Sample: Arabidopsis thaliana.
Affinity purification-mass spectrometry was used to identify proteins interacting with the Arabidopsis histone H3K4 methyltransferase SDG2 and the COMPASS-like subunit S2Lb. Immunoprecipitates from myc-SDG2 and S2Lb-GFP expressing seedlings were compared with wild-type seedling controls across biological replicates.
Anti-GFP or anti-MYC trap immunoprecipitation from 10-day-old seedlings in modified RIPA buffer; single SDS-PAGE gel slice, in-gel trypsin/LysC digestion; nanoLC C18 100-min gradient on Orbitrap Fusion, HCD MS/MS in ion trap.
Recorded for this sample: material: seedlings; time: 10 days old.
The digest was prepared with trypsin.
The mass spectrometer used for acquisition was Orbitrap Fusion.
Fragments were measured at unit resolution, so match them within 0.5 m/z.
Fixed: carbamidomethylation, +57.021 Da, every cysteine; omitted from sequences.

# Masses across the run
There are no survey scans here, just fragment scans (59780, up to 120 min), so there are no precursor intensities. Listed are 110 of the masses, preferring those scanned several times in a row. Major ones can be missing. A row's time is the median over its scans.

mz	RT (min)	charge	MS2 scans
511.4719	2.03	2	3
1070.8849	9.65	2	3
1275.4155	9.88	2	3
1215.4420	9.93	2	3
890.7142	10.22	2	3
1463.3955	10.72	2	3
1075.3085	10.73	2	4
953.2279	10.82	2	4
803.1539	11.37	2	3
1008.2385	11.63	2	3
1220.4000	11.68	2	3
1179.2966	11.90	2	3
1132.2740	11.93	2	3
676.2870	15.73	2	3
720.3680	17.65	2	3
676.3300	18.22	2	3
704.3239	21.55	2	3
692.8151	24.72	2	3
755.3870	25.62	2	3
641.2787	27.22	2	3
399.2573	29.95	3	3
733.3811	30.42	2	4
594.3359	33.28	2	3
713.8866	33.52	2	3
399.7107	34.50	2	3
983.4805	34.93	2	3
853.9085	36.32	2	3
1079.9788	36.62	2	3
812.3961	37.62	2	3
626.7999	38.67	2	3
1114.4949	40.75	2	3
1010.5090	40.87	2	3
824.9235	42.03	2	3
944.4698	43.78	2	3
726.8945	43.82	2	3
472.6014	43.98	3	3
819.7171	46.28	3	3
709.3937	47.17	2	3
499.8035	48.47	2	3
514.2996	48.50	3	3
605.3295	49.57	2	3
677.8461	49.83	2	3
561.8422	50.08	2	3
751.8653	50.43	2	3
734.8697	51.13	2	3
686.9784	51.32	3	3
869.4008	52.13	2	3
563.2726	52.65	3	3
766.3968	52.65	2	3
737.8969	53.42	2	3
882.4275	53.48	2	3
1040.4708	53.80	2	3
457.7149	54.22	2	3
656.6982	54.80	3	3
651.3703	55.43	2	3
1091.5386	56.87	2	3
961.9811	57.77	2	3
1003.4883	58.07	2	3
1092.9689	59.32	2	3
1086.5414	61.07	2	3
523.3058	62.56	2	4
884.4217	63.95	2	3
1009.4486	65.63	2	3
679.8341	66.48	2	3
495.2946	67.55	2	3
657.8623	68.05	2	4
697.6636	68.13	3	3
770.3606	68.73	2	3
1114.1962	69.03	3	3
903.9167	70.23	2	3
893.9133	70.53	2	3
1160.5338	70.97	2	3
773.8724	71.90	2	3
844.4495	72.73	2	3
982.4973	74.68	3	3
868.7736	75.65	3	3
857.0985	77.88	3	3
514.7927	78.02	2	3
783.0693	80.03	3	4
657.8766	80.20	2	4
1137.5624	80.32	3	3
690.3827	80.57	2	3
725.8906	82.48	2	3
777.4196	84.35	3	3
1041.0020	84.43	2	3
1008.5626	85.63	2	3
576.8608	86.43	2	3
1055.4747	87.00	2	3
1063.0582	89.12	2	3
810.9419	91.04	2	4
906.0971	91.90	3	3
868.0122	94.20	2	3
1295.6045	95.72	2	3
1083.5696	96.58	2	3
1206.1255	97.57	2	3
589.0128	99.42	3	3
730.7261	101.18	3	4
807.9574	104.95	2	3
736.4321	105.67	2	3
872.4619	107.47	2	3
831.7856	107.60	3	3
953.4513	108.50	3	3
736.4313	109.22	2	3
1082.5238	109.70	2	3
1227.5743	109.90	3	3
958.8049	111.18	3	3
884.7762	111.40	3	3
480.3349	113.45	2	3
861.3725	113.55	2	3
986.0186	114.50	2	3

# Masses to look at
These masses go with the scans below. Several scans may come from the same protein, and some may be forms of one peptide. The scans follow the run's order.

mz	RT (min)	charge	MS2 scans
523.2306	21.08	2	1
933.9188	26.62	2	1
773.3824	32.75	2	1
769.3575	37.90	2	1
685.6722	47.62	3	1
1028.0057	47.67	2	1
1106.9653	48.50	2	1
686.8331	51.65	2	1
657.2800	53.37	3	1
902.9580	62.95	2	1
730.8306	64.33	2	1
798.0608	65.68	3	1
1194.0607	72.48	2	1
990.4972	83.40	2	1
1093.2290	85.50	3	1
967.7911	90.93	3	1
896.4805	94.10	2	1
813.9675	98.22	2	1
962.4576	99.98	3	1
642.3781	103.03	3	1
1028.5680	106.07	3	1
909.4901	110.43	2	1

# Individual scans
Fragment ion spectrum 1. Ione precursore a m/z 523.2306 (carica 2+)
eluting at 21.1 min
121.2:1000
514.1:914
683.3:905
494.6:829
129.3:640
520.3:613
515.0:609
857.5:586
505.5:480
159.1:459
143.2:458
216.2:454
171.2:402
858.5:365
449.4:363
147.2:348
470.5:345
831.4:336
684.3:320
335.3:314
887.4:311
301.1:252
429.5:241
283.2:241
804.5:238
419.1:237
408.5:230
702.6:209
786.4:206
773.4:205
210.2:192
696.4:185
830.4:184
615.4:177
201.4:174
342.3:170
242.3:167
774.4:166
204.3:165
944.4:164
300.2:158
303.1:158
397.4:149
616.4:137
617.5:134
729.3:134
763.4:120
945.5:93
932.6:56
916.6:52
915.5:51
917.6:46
Peak identities: 449.4 -> y3 | 520.3 -> y4 | 683.3 -> y5 | 342.3 -> y5(2+) | 830.4 -> y6 | 887.4 -> y7 | 944.4 -> y8 | 159.1 -> b2 | 216.2 -> b3 | 729.3 -> a7 | 514.1 -> precursor-H2O(2+) | 684.3 -> y5 M+1 | 945.5 -> y8 M+1
Best hit: TGGFYACNR, probability 0.99
Source protein: RBR-type E3 ubiquitin transferase (AT9943_LOCUS4682, A0A7G2E2L5) (or a close relative)

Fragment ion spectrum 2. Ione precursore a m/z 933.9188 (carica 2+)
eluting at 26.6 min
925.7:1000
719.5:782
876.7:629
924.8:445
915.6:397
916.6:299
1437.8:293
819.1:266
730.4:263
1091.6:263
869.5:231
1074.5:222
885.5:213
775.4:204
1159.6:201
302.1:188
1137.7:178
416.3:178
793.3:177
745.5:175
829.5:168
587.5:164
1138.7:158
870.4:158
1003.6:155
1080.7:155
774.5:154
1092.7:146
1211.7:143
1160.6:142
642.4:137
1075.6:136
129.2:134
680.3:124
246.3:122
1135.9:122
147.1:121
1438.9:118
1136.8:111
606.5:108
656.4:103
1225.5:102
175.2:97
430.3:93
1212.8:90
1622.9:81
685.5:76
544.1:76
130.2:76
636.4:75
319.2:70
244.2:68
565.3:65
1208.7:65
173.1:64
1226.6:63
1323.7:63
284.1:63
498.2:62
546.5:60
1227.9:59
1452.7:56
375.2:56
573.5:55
Peak identities: 147.1 -> y1 | 246.3 -> y2 | 416.3 -> y4 | 642.4 -> y6 | 1003.6 -> y9 | 1074.5 -> y10 | 1211.7 -> y11 | 606.5 -> y11(2+) | 1437.8 -> y13 | 719.5 -> y13(2+) | 876.7 -> y16(2+) | 173.1 -> b2 | 302.1 -> b3 | 430.3 -> b4 | 656.4 -> b6 | 793.3 -> b7 | 1225.5 -> b11 | 129.2 -> y1-H2O | 1323.7 -> y12-NH3 | 774.5 -> y14-H2O(2+) | 284.1 -> b3-H2O | 775.4 -> b7-H2O | 924.8 -> precursor-H2O(2+) | 1075.6 -> y10 M+1 | 1212.8 -> y11 M+1 | 1226.6 -> b11 M+1 | 1438.9 -> y13 M+1
Best hit: DGEQPEHANCSPEGLVK, probability 0.99
Source protein: Beta-amylase 3, chloroplastic (BAM3, O23553)

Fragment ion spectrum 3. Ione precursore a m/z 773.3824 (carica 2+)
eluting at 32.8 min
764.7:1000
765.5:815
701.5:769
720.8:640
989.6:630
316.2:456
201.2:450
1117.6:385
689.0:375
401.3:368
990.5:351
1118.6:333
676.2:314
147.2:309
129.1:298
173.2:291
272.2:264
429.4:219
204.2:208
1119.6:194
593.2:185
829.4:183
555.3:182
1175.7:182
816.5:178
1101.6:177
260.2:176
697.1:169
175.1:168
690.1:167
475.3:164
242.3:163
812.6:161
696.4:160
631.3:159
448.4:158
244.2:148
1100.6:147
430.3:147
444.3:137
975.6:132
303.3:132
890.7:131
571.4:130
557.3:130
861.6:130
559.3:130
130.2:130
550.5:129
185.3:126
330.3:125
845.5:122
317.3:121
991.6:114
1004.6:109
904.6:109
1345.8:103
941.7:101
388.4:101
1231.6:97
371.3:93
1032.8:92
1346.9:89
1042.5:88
Peak identities: 147.2 -> y1 | 260.2 -> y2 | 388.4 -> y3 | 475.3 -> y4 | 701.5 -> y6 | 829.4 -> y7 | 989.6 -> y8 | 1117.6 -> y9 | 559.3 -> y9(2+) | 1345.8 -> y11 | 201.2 -> b2 | 316.2 -> b3 | 429.4 -> b4 | 557.3 -> b5 | 845.5 -> b7 | 129.1 -> y1-H2O | 242.3 -> y2-H2O | 371.3 -> y3-NH3 | 1100.6 -> y9-NH3 | 173.2 -> a2 | 401.3 -> a4 | 764.7 -> precursor-H2O(2+) | 990.5 -> y8 M+1 | 1118.6 -> y9 M+1 | 1346.9 -> y11 M+1
Best hit: LSDIQCQPESQLK, probability 0.99
Source protein: RBR-type E3 ubiquitin transferase (AT9943_LOCUS4682, A0A7G2E2L5)

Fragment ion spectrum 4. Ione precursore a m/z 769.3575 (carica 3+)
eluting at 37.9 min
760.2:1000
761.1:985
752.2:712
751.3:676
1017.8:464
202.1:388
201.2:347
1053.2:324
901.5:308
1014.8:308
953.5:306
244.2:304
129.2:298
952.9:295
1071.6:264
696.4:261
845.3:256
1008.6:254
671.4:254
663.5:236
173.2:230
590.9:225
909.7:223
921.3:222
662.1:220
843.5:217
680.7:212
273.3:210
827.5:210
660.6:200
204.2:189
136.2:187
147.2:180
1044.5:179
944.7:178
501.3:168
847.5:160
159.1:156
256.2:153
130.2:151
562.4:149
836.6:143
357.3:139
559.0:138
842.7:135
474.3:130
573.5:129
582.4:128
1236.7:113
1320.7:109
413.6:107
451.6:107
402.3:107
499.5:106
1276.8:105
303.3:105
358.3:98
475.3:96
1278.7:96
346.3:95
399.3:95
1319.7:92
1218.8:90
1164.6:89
Peak identities: 147.2 -> y1 | 244.2 -> y2 | 501.3 -> y4 | 901.5 -> y8 | 1014.8 -> y9 | 845.3 -> y14(2+) | 909.7 -> y15(2+) | 952.9 -> y16(2+) | 1017.8 -> y17(2+) | 1053.2 -> y18(2+) | 202.1 -> b2 | 273.3 -> b3 | 402.3 -> b4 | 129.2 -> y1-H2O | 1008.6 -> y17-H2O(2+) | 256.2 -> b3-NH3 | 1071.6 -> b19-H2O(2+) | 159.1 -> W immonium
Best hit: NSAESENM(ox)NWILANSKPCPK, probability 0.99
Source protein: RBR-type E3 ubiquitin transferase (AT9943_LOCUS4682, A0A7G2E2L5) (or a close relative)

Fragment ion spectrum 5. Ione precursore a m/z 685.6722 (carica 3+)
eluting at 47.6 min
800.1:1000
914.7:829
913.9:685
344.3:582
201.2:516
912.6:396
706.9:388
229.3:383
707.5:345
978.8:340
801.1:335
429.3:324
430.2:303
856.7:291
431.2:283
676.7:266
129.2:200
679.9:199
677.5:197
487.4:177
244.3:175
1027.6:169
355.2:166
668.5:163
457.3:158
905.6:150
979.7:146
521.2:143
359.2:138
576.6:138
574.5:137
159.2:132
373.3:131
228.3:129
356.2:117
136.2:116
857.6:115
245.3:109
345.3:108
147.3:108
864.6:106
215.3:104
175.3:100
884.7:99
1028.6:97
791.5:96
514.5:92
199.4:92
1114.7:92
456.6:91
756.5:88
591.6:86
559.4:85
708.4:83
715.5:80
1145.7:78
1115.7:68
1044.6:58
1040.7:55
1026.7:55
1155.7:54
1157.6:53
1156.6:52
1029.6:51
Peak identities: 147.3 -> y1 | 487.4 -> y4 | 244.3 -> y4(2+) | 574.5 -> y5 | 912.6 -> y8 | 1040.7 -> y9 | 521.2 -> y9(2+) | 706.9 -> y12(2+) | 800.1 -> y13(2+) | 856.7 -> y14(2+) | 913.9 -> y15(2+) | 978.8 -> y16(2+) | 229.3 -> b2 | 344.3 -> b3 | 457.3 -> b4 | 129.2 -> y1-H2O | 373.3 -> y3-NH3 | 201.2 -> a2 | 429.3 -> a4 | 679.9 -> precursor-H2O(3+) | 159.2 -> W immonium
Best hit: VEDLWDEQKPQLSPNEK, probability 0.98
Source protein: SNF1-related protein kinase regulatory subunit gamma-1 (KING1, Q8LBB2)

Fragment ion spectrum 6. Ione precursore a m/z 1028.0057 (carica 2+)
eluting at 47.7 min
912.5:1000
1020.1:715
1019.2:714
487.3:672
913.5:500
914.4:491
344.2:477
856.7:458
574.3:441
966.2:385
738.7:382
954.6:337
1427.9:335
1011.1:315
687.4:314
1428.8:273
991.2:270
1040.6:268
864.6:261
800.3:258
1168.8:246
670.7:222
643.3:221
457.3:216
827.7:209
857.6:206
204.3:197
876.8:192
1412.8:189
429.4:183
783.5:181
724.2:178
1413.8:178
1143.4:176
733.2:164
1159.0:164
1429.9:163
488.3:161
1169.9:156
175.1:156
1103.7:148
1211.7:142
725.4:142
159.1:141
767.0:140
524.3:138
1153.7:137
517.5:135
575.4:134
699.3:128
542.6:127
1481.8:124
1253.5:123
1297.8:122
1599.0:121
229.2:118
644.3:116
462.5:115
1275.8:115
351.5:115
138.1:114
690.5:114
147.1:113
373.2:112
Same neutral mass as scan 5, in a different charge state and at about the same time. Recurring here: scan 5's b3, b4, y1, y4, y5, y8, y9 and y14(2+).
Peak identities: 147.1 -> y1 | 487.3 -> y4 | 574.3 -> y5 | 687.4 -> y6 | 912.5 -> y8 | 1040.6 -> y9 | 1297.8 -> y11 | 1412.8 -> y12 | 856.7 -> y14(2+) | 229.2 -> b2 | 344.2 -> b3 | 457.3 -> b4 | 643.3 -> b5 | 1481.8 -> b12 | 373.2 -> y3-NH3 | 1019.2 -> precursor-H2O(2+) | 159.1 -> W immonium | 488.3 -> y4 M+1 | 575.4 -> y5 M+1 | 644.3 -> b5 M+1 | 913.5 -> y8 M+1 | 1413.8 -> y12 M+1
Best hit: VEDLWDEQKPQLSPNEK, probability 0.99
Source protein: SNF1-related protein kinase regulatory subunit gamma-1 (KING1, Q8LBB2)

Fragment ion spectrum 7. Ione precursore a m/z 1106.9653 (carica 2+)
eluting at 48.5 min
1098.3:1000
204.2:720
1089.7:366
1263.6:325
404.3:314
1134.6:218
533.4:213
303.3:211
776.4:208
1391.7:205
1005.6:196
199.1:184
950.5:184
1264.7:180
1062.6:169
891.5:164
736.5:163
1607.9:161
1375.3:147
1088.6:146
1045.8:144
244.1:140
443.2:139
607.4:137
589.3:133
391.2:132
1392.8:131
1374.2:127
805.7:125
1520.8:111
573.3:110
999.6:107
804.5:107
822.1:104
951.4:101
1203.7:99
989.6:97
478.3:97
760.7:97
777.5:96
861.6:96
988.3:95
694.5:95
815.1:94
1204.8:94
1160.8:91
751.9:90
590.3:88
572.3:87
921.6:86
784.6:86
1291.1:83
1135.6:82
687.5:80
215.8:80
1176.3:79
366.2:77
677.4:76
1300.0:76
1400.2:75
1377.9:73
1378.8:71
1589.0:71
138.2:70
Peak identities: 204.2 -> y2 | 303.3 -> y3 | 404.3 -> y4 | 533.4 -> y5 | 776.4 -> y7 | 891.5 -> y8 | 1005.6 -> y9 | 1134.6 -> y10 | 1263.6 -> y11 | 1391.7 -> y12 | 760.7 -> y13(2+) | 244.1 -> b2 | 391.2 -> b3 | 478.3 -> b4 | 607.4 -> b5 | 694.5 -> b6 | 950.5 -> b8 | 687.5 -> y12-H2O(2+) | 589.3 -> b5-H2O | 677.4 -> b6-NH3 | 1098.3 -> precursor-H2O(2+) | 777.5 -> y7 M+1 | 951.4 -> b8 M+1 | 1135.6 -> y10 M+1 | 1264.7 -> y11 M+1 | 1392.8 -> y12 M+1
Best hit: QDFSESQQEENDGWETVGK, probability 0.99
Source protein: Putative serine protease-like protein (Q8RWB6)

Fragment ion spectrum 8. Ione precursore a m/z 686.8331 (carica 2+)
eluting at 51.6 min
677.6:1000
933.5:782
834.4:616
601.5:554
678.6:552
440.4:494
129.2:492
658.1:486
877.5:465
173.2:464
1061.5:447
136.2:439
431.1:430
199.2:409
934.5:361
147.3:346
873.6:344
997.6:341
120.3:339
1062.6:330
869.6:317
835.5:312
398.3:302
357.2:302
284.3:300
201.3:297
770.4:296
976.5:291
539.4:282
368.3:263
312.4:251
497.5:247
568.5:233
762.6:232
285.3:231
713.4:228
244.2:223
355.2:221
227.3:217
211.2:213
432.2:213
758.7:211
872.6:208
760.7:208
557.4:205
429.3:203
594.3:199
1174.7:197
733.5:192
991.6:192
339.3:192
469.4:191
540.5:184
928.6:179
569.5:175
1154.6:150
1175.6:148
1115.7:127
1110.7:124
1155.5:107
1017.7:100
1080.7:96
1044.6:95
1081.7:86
Peak identities: 469.4 -> y3 | 834.4 -> y6 | 933.5 -> y7 | 1061.5 -> y8 | 1174.7 -> y9 | 199.2 -> b2 | 312.4 -> b3 | 440.4 -> b4 | 539.4 -> b5 | 284.3 -> a3 | 677.6 -> precursor-H2O(2+) | 120.3 -> F immonium | 136.2 -> Y immonium | 835.5 -> y6 M+1 | 934.5 -> y7 M+1 | 1062.6 -> y8 M+1 | 1175.6 -> y9 M+1
Best hit: TPIQVYSDFM(ox)R, probability 0.98
Source protein: Beta-amylase 3, chloroplastic (BAM3, O23553)

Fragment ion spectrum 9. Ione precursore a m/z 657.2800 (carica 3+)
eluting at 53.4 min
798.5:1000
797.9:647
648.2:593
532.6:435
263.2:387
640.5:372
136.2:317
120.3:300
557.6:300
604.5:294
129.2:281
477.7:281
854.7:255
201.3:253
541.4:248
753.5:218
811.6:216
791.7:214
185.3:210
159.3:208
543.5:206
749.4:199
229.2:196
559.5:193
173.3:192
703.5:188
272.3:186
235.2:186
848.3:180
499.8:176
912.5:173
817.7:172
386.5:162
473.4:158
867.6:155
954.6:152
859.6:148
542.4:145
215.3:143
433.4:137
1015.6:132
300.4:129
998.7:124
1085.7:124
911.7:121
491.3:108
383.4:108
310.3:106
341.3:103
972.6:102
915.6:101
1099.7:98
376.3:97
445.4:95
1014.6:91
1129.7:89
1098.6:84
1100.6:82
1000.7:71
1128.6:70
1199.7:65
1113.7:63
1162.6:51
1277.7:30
Peak identities: 310.3 -> y2 | 1162.6 -> y9 | 1277.7 -> y10 | 797.9 -> y13(2+) | 532.6 -> y13(3+) | 854.7 -> y14(2+) | 263.2 -> b2 | 376.3 -> b3 | 235.2 -> a2 | 473.4 -> y3 or b4 | 749.4 -> y12(2+) or b13(2+) | 136.2 -> Y immonium
Best hit: FDLPGYDDKNCGDYYK, probability 0.99
Source protein: Tetratricopeptide repeat (TPR)-like superfamily protein (AN1_LOCUS497, A0A654E862)

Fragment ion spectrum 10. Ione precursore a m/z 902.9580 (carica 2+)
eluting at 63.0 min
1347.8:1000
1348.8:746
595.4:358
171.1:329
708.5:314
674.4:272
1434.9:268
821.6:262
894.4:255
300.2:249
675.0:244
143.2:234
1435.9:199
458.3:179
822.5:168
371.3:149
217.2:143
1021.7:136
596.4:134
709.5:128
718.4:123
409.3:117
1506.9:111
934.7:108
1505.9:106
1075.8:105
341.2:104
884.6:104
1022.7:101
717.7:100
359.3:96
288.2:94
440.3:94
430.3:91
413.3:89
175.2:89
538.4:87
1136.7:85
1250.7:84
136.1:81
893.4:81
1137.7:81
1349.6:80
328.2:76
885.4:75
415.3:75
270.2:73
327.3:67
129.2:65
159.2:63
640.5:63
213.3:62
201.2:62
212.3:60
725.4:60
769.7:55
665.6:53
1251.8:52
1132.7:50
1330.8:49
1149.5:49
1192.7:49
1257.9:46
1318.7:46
Peak identities: 175.2 -> y1 | 409.3 -> y3 | 538.4 -> y4 | 595.4 -> y5 | 708.5 -> y6 | 821.6 -> y7 | 934.7 -> y8 | 1021.7 -> y9 | 1136.7 -> y10 | 1250.7 -> y11 | 1347.8 -> y12 | 674.4 -> y12(2+) | 1434.9 -> y13 | 1505.9 -> y14 | 171.1 -> b2 | 300.2 -> b3 | 371.3 -> b4 | 458.3 -> b5 | 1330.8 -> y12-NH3 | 665.6 -> y12-H2O(2+) | 440.3 -> b5-H2O | 1192.7 -> b12-H2O | 143.2 -> a2 | 430.3 -> a5 | 136.1 -> Y immonium | 596.4 -> y5 M+1 | 709.5 -> y6 M+1 | 822.5 -> y7 M+1 | 1022.7 -> y9 M+1 | 1251.8 -> y11 M+1 | 1348.8 -> y12 M+1 | 1435.9 -> y13 M+1 | 1506.9 -> y14 M+1
Best hit: AVEASPNDSIILGEYAR, probability 0.99
Source protein: Tetratricopeptide repeat (TPR)-like superfamily protein (AN1_LOCUS497, A0A654E862)

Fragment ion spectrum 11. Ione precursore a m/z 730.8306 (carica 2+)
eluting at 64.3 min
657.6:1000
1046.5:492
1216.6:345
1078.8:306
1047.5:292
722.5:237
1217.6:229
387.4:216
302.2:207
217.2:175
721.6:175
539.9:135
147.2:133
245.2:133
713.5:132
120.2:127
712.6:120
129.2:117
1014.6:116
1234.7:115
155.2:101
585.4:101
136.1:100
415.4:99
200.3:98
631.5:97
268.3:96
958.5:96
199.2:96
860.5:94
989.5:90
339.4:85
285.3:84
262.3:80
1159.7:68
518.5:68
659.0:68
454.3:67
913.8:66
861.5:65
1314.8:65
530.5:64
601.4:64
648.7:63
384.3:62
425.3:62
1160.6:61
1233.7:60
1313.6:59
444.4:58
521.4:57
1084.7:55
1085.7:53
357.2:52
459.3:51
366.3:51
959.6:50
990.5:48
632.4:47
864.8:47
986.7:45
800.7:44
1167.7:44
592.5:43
Peak identities: 147.2 -> y1 | 262.3 -> y2 | 425.3 -> y3 | 585.4 -> y4 | 713.5 -> y5 | 860.5 -> y6 | 989.5 -> y7 | 1046.5 -> y8 | 1159.7 -> y9 | 1216.6 -> y10 | 1313.6 -> y11 | 657.6 -> y11(2+) | 245.2 -> b2 | 302.2 -> b3 | 415.4 -> b4 | 601.4 -> b6 | 1314.8 -> b11 | 129.2 -> y1-H2O | 454.3 -> b5-H2O | 217.2 -> a2 | 387.4 -> a4 | 444.4 -> a5 | 136.1 -> Y immonium | 861.5 -> y6 M+1 | 990.5 -> y7 M+1 | 1047.5 -> y8 M+1 | 1160.6 -> y9 M+1 | 1217.6 -> y10 M+1
Best hit: FPGIGEFQCYDK, probability 0.99
Source protein: Beta-amylase 3, chloroplastic (BAM3, O23553) (or a close relative)

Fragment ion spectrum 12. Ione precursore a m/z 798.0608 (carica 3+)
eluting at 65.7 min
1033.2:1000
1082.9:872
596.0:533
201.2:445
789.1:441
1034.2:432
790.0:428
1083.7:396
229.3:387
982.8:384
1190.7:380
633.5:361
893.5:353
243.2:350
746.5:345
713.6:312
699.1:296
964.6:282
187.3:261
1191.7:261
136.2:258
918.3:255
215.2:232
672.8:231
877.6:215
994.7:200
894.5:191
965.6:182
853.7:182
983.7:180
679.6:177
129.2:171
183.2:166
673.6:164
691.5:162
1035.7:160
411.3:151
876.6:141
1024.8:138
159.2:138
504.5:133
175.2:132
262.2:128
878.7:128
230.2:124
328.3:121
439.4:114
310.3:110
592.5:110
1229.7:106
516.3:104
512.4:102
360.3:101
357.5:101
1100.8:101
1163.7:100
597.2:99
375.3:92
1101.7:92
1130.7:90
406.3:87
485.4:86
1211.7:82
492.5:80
Peak identities: 175.2 -> y1 | 262.2 -> y2 | 375.3 -> y3 | 504.5 -> y4 | 633.5 -> y5 | 746.5 -> y6 | 893.5 -> y7 | 964.6 -> y8 | 1035.7 -> y9 | 1163.7 -> y10 | 789.1 -> y13(2+) | 853.7 -> y14(2+) | 918.3 -> y15(2+) | 982.8 -> y16(2+) | 1033.2 -> y17(2+) | 1082.9 -> y18(2+) | 229.3 -> b2 | 328.3 -> b3 | 1229.7 -> b10 | 679.6 -> b11(2+) | 310.3 -> b3-H2O | 411.3 -> b4-H2O | 1211.7 -> b10-H2O | 201.2 -> a2 | 1100.8 -> b19-H2O(2+) or b9 | 894.5 -> y7 M+1 | 965.6 -> y8 M+1
Best hit: EVVTEEERQEQAAFIEEISR, probability 0.99
Source protein: Putative serine protease-like protein (Q8RWB6)

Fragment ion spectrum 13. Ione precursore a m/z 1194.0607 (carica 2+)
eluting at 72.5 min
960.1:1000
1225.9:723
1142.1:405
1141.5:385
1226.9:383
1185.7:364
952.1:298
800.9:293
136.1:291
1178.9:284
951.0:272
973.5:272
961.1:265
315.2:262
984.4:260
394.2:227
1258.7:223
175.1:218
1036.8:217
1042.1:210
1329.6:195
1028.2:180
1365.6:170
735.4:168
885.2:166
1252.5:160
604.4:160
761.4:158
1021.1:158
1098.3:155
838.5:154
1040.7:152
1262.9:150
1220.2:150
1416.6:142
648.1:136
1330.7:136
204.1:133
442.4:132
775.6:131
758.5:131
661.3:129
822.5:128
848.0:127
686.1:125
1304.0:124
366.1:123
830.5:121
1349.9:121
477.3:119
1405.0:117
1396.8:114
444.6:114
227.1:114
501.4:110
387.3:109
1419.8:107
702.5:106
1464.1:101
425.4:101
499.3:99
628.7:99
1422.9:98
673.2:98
Peak identities: no assignments
Best hit: no confident match

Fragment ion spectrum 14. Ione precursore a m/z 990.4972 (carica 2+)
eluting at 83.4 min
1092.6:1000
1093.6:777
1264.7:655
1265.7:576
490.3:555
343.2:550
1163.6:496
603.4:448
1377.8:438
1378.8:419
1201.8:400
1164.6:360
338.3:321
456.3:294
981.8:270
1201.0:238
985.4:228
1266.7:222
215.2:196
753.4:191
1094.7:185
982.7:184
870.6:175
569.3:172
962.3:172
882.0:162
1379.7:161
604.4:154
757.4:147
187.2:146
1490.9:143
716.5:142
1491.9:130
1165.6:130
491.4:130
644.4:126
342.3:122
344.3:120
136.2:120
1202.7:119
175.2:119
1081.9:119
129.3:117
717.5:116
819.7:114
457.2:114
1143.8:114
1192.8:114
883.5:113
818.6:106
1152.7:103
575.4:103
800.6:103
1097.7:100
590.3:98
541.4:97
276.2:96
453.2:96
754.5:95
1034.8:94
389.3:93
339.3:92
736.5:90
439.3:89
Peak identities: 175.2 -> y1 | 338.3 -> y2 | 453.2 -> y3 | 590.3 -> y4 | 753.4 -> y5 | 1092.6 -> y8 | 1163.6 -> y9 | 1264.7 -> y10 | 1377.8 -> y11 | 1490.9 -> y12 | 819.7 -> y13(2+) | 883.5 -> y14(2+) | 215.2 -> b2 | 343.2 -> b3 | 490.3 -> b4 | 603.4 -> b5 | 716.5 -> b6 | 800.6 -> b7-NH3 | 870.6 -> b8-H2O | 1097.7 -> b10-NH3 | 187.2 -> a2 | 575.4 -> a5 | 981.8 -> precursor-H2O(2+) | 136.2 -> Y immonium | 491.4 -> b4 M+1 | 604.4 -> b5 M+1 | 754.5 -> y5 M+1 | 1093.6 -> y8 M+1 | 1164.6 -> y9 M+1 | 1265.7 -> y10 M+1 | 1378.8 -> y11 M+1 | 1491.9 -> y12 M+1
Best hit: DVQFLLTAPEIYHDYR, probability 0.99
Source protein: SNF1-related protein kinase regulatory subunit gamma-1 (KING1, Q8LBB2)

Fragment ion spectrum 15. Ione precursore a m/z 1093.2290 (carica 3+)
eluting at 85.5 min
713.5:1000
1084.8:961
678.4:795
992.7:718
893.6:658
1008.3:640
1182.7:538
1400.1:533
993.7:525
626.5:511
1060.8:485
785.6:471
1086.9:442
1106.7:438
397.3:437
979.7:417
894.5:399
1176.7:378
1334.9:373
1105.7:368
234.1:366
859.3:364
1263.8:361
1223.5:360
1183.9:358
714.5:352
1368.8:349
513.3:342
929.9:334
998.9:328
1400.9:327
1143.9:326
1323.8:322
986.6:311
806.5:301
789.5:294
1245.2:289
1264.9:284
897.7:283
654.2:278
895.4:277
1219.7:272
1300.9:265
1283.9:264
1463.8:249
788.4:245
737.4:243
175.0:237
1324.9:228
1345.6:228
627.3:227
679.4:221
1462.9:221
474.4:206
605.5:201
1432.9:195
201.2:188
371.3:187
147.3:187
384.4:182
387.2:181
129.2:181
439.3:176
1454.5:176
Peak identities: 147.3 -> y1 | 234.1 -> y2 | 397.3 -> y3 | 678.4 -> y6 | 806.5 -> y7 | 893.6 -> y8 | 992.7 -> y9 | 1105.7 -> y10 | 1176.7 -> y11 | 1263.8 -> y12 | 1334.9 -> y13 | 1462.9 -> y14 | 513.3 -> b5 | 713.5 -> b7 | 785.6 -> b17(2+) | 859.3 -> b18(2+) | 1008.3 -> b21(2+) | 1143.9 -> b24(2+) | 1300.9 -> b27(2+) | 788.4 -> y7-H2O | 789.5 -> y7-NH3 | 129.2 -> a1 or y1-H2O | 679.4 -> y6 M+1 | 714.5 -> b7 M+1 | 894.5 -> y8 M+1 | 993.7 -> y9 M+1 | 1264.9 -> y12 M+1 | 1463.8 -> y14 M+1
Best hit: RGSIVSLPGGDGTGEADFVQASALVSQPALYSK, probability 0.99
Source protein: Monosaccharide-sensing protein 2 (MSSP2, Q8LPQ8)

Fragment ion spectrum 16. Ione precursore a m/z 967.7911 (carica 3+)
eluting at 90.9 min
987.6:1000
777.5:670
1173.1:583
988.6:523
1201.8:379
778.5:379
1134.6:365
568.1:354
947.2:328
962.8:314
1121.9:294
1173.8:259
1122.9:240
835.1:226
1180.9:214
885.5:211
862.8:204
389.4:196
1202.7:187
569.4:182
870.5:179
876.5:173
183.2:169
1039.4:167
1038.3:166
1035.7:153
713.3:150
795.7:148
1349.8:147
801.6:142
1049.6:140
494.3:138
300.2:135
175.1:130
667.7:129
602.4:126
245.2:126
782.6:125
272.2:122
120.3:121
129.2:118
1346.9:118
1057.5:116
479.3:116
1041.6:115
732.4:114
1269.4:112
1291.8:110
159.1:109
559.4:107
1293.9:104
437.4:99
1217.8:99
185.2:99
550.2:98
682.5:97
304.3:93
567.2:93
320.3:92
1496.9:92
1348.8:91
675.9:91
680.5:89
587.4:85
Peak identities: 437.4 -> y3 | 680.5 -> y5 | 777.5 -> y6 | 389.4 -> y6(2+) | 987.6 -> y8 | 494.3 -> y8(2+) | 1134.6 -> y9 | 568.1 -> y9(2+) | 479.3 -> b4 | 1349.8 -> b12 | 1496.9 -> b13 | 835.1 -> b15(2+) | 185.2 -> a2 | 120.3 -> F immonium | 778.5 -> y6 M+1 | 988.6 -> y8 M+1
Best hit: LVHEPSGYFGDFFDGVM(ox)PLPENYRV, probability 0.90
Source protein: SNF1-related protein kinase regulatory subunit gamma-1 (KING1, Q8LBB2)

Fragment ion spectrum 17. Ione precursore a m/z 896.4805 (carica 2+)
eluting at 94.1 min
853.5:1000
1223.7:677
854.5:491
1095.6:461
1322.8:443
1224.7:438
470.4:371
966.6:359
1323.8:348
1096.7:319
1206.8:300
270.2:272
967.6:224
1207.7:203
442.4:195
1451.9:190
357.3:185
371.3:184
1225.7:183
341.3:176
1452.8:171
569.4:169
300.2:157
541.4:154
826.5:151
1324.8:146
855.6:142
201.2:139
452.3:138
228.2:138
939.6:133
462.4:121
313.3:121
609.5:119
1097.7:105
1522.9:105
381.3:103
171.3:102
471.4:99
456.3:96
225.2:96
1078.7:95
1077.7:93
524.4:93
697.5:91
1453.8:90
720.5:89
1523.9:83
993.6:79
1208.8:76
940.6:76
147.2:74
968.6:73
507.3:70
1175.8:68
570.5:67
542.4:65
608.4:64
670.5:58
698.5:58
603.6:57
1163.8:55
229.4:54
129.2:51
Peak identities: 147.2 -> y1 | 462.4 -> y4 | 609.5 -> y5 | 853.5 -> y7 | 966.6 -> y8 | 1095.6 -> y9 | 1223.7 -> y10 | 1322.8 -> y11 | 1451.9 -> y12 | 1522.9 -> y13 | 171.3 -> b2 | 270.2 -> b3 | 341.3 -> b4 | 470.4 -> b5 | 569.4 -> b6 | 697.5 -> b7 | 826.5 -> b8 | 939.6 -> b9 | 129.2 -> y1-H2O | 228.2 -> y2-H2O | 1077.7 -> y9-H2O | 1078.7 -> y9-NH3 | 603.6 -> y10-H2O(2+) | 452.3 -> b5-H2O | 313.3 -> a4 | 442.4 -> a5 | 541.4 -> a6 | 471.4 -> b5 M+1 | 570.5 -> b6 M+1 | 854.5 -> y7 M+1 | 940.6 -> b9 M+1 | 967.6 -> y8 M+1 | 1096.7 -> y9 M+1 | 1224.7 -> y10 M+1 | 1323.8 -> y11 M+1 | 1452.8 -> y12 M+1 | 1523.9 -> y13 M+1
Best hit: LGVAEVQELPFFDTVK, probability 0.99
Source protein: Glycine dehydrogenase (decarboxylating) 1, mitochondrial (GLDP1, Q94B78)

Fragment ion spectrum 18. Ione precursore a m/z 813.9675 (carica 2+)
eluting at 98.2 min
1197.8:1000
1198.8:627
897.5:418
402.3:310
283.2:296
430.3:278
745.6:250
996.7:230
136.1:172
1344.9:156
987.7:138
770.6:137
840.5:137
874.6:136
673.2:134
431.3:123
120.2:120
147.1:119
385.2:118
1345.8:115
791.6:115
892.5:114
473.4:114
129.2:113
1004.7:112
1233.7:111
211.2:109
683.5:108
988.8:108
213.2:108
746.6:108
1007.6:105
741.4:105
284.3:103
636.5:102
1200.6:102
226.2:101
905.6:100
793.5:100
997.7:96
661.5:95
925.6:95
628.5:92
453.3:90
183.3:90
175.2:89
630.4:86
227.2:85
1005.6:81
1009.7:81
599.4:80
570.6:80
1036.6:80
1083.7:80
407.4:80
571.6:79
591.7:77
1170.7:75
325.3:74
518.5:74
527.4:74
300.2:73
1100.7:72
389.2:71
Peak identities: 147.1 -> y1 | 407.4 -> y3 | 745.6 -> y6 | 874.6 -> y7 | 987.7 -> y8 | 1100.7 -> y9 | 1197.8 -> y10 | 599.4 -> y10(2+) | 1344.9 -> y11 | 673.2 -> y11(2+) | 283.2 -> b3 | 430.3 -> b4 | 527.4 -> b5 | 129.2 -> y1-H2O | 389.2 -> y3-H2O | 630.4 -> y5-H2O | 1083.7 -> y9-NH3 | 402.3 -> a4 | 120.2 -> F immonium | 746.6 -> y6 M+1 | 988.8 -> y8 M+1 | 1198.8 -> y10 M+1 | 1345.8 -> y11 M+1
Best hit: GPQFPILEPQILFK, probability 0.99
Source protein: UDENN domain-containing protein (At2g20320, A0A5S9WZH8)

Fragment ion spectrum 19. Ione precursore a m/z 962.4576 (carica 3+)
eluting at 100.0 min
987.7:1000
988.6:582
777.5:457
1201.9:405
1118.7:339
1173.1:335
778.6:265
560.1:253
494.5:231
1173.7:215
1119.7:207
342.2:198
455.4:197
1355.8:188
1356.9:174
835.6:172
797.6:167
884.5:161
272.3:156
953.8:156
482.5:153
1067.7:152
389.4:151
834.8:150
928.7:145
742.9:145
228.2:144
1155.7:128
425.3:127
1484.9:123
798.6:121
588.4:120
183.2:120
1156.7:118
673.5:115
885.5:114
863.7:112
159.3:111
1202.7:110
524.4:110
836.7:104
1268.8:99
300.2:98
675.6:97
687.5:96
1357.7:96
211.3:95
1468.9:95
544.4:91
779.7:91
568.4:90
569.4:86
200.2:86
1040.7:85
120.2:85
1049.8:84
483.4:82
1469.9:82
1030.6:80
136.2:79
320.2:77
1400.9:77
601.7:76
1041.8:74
Relative to scan 16, the neutral mass is about 16.00 Da lighter. Shared peaks include scan 16's y6, y6(2+), y8 and y8(2+). Shifted by that mass, divided by the ion's charge: scan 16's y9 to 1118.7, y9(2+) to 560.1.
Peak identities: 777.5 -> y6 | 389.4 -> y6(2+) | 987.7 -> y8 | 494.5 -> y8(2+) | 1118.7 -> y9 | 560.1 -> y9(2+) | 928.7 -> y16(2+) | 1155.7 -> y20(2+) | 1268.8 -> y22(2+) | 1030.6 -> b9 | 544.4 -> b10(2+) | 601.7 -> b11(2+) | 675.6 -> b12(2+) | 884.5 -> b16(2+) | 797.6 -> b14-H2O(2+) | 120.2 -> F immonium | 136.2 -> Y immonium | 778.6 -> y6 M+1 | 988.6 -> y8 M+1 | 1119.7 -> y9 M+1
Best hit: LVHEPSGYFGDFFDGVMPLPENYRV, probability 0.90
Source protein: SNF1-related protein kinase regulatory subunit gamma-1 (KING1, Q8LBB2)

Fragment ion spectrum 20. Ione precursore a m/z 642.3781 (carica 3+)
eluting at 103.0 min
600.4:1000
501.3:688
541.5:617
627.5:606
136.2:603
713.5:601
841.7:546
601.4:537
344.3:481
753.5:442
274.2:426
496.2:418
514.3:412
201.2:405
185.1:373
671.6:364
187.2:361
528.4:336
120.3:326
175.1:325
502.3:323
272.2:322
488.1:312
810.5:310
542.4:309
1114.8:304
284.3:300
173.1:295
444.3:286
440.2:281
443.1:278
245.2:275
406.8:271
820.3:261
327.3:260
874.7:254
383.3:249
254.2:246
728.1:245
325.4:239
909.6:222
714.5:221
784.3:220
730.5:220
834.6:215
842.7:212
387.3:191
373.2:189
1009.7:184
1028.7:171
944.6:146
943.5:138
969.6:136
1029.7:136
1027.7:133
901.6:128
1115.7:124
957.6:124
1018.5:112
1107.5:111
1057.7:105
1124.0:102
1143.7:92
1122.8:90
Peak identities: 175.1 -> y1 | 274.2 -> y2 | 387.3 -> y3 | 501.3 -> y4 | 600.4 -> y5 | 713.5 -> y6 | 841.7 -> y7 | 1027.7 -> y9 | 514.3 -> y9(2+) | 185.1 -> b2 | 528.4 -> b5 | 627.5 -> b6 | 254.2 -> a3 | 120.3 -> F immonium | 714.5 -> y6 M+1 | 842.7 -> y7 M+1
Best hit: LAPFVVAISGEQLVNIVR, probability 0.99
Source protein: AP-5 complex subunit beta-like protein (At3g19870, Q9LT22)

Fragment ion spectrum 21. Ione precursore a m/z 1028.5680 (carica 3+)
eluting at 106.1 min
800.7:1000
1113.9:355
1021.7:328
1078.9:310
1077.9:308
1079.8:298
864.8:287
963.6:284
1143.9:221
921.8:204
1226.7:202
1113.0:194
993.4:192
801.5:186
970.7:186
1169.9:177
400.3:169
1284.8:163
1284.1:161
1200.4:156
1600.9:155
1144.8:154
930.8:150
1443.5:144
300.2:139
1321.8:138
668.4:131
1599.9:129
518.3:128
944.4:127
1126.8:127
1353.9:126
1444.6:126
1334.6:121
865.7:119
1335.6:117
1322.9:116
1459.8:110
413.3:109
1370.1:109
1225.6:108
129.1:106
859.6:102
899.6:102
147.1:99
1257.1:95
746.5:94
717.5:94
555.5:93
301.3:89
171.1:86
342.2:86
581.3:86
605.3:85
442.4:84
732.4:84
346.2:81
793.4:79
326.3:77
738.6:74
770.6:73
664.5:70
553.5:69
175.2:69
Peak identities: 175.2 -> y1 | 944.4 -> y9 | 1599.9 -> y16 | 800.7 -> y16(2+) | 864.8 -> y17(2+) | 970.7 -> y19(2+) | 1077.9 -> y21(2+) | 1113.0 -> y22(2+) | 1169.9 -> y23(2+) | 1334.6 -> y26(2+) | 1370.1 -> y27(2+) | 1443.5 -> y28(2+) | 346.2 -> b3 | 746.5 -> b7 | 1126.8 -> b11-H2O | 171.1 -> a2 | 605.3 -> a6 | 518.3 -> y5 or b5 | 859.6 -> b8 or b17-H2O(2+) | 1226.7 -> y24(2+) or b12-NH3 | 1284.1 -> y25(2+) or b25(2+) | 1600.9 -> y16 M+1
Best hit: VVM(ox)ATDLLALTVLKPPGEFGADIVVGSAQR, probability 0.90
Source protein: Glycine dehydrogenase (decarboxylating) 1, mitochondrial (GLDP1, Q94B78)

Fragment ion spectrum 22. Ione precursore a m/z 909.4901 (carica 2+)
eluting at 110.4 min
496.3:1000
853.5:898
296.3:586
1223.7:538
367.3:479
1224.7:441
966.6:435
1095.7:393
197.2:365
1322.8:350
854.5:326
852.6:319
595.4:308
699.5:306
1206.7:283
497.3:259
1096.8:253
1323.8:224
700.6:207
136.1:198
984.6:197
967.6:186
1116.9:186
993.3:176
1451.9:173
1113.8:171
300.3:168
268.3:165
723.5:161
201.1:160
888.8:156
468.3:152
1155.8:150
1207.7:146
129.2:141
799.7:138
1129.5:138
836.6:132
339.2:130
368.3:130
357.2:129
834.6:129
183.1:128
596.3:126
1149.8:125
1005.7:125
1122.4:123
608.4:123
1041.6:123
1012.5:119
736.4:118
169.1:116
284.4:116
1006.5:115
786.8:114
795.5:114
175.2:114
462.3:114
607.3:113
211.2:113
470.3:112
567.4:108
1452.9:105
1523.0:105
Compared with scan 17, this peptide measures about 26.02 Da heavier. The peaks in common include scan 17's y4, y7, y8, y9, y10, y11, y12 and y13. Shifted by that mass: scan 17's b2 to 197.2, b3 to 296.3, b4 to 367.3, b5 to 496.3, b6 to 595.4.
Peak identities: 462.3 -> y4 | 853.5 -> y7 | 966.6 -> y8 | 1095.7 -> y9 | 1223.7 -> y10 | 1322.8 -> y11 | 1451.9 -> y12 | 1523.0 -> y13 | 197.2 -> b2 | 296.3 -> b3 | 367.3 -> b4 | 496.3 -> b5 | 595.4 -> b6 | 723.5 -> b7 | 852.6 -> b8 | 129.2 -> y1-H2O | 1206.7 -> y10-NH3 | 834.6 -> b8-H2O | 169.1 -> a2 | 268.3 -> a3 | 339.2 -> a4 | 468.3 -> a5 | 567.4 -> a6 | 368.3 -> b4 M+1 | 497.3 -> b5 M+1 | 596.3 -> b6 M+1 | 854.5 -> y7 M+1 | 967.6 -> y8 M+1 | 1096.8 -> y9 M+1 | 1207.7 -> y10-NH3 M+1 | 1224.7 -> y10 M+1 | 1323.8 -> y11 M+1 | 1452.9 -> y12 M+1
Best hit: (+26)-LGVAEVQELPFFDTVK, probability 0.85
Source protein: Glycine dehydrogenase (decarboxylating) 1, mitochondrial (GLDP1, Q94B78)

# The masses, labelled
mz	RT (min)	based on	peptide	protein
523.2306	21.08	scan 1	TGGFYACNR	RBR-type E3 ubiquitin transferase (A0A7G2E2L5) (or a close relative)
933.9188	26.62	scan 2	DGEQPEHANCSPEGLVK	BAM3
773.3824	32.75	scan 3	LSDIQCQPESQLK	RBR-type E3 ubiquitin transferase (A0A7G2E2L5)
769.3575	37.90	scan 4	NSAESENM(ox)NWILANSKPCPK	RBR-type E3 ubiquitin transferase (A0A7G2E2L5) (or a close relative)
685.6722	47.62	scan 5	VEDLWDEQKPQLSPNEK	KING1
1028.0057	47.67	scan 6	VEDLWDEQKPQLSPNEK	KING1
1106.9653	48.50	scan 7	QDFSESQQEENDGWETVGK	Putative serine protease-like protein (Q8RWB6)
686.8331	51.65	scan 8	TPIQVYSDFM(ox)R	BAM3
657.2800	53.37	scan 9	FDLPGYDDKNCGDYYK	Tetratricopeptide repeat (TPR)-like superfamily protein (A0A654E862)
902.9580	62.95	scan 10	AVEASPNDSIILGEYAR	Tetratricopeptide repeat (TPR)-like superfamily protein (A0A654E862)
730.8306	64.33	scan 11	FPGIGEFQCYDK	BAM3 (or a close relative)
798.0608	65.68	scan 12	EVVTEEERQEQAAFIEEISR	Putative serine protease-like protein (Q8RWB6)
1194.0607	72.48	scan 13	unknown	-
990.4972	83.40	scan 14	DVQFLLTAPEIYHDYR	KING1
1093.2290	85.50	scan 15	RGSIVSLPGGDGTGEADFVQASALVSQPALYSK	MSSP2
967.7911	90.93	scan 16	LVHEPSGYFGDFFDGVM(ox)PLPENYRV	KING1
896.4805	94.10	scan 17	LGVAEVQELPFFDTVK	GLDP1
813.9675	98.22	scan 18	GPQFPILEPQILFK	UDENN domain-containing protein (A0A5S9WZH8)
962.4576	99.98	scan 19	LVHEPSGYFGDFFDGVMPLPENYRV	KING1
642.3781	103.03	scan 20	LAPFVVAISGEQLVNIVR	AP-5 complex subunit beta-like protein (Q9LT22)
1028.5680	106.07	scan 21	VVM(ox)ATDLLALTVLKPPGEFGADIVVGSAQR	GLDP1
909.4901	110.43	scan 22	(+26)-LGVAEVQELPFFDTVK	GLDP1

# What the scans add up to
- Scans 1, 3 and 4: 3 peptides of RBR-type E3 ubiquitin transferase (AT9943_LOCUS4682, A0A7G2E2L5). These scans cover residues 1606-1625, 1664-1672 and 1731-1743 of its 1904 residues. 2 of the peptides could also come from a close relative.
- Scans 2, 8 and 11: 3 peptides of Beta-amylase 3, chloroplastic (BAM3, O23553). These scans cover residues 223-233, 274-285 and 424-440 of its 548 residues. 1 of the peptides could also come from a close relative.
- Scans 5, 6, 14, 16 and 19: 3 peptides of SNF1-related protein kinase regulatory subunit gamma-1 (KING1, Q8LBB2). These scans cover residues 32-48, 310-325 and 400-424 of its 424 residues.
- Scans 7 and 12: 2 peptides of Putative serine protease-like protein (Q8RWB6). These scans cover residues 102-120 and 241-260 of its 434 residues.
- Scans 9 and 10: 2 peptides of Tetratricopeptide repeat (TPR)-like superfamily protein (AN1_LOCUS497, A0A654E862). These scans cover residues 111-126 and 292-308 of its 315 residues.
- Scans 17, 21 and 22: 2 peptides of Glycine dehydrogenase (decarboxylating) 1, mitochondrial (GLDP1, Q94B78). These scans cover residues 310-339 and 445-460 of its 1037 residues.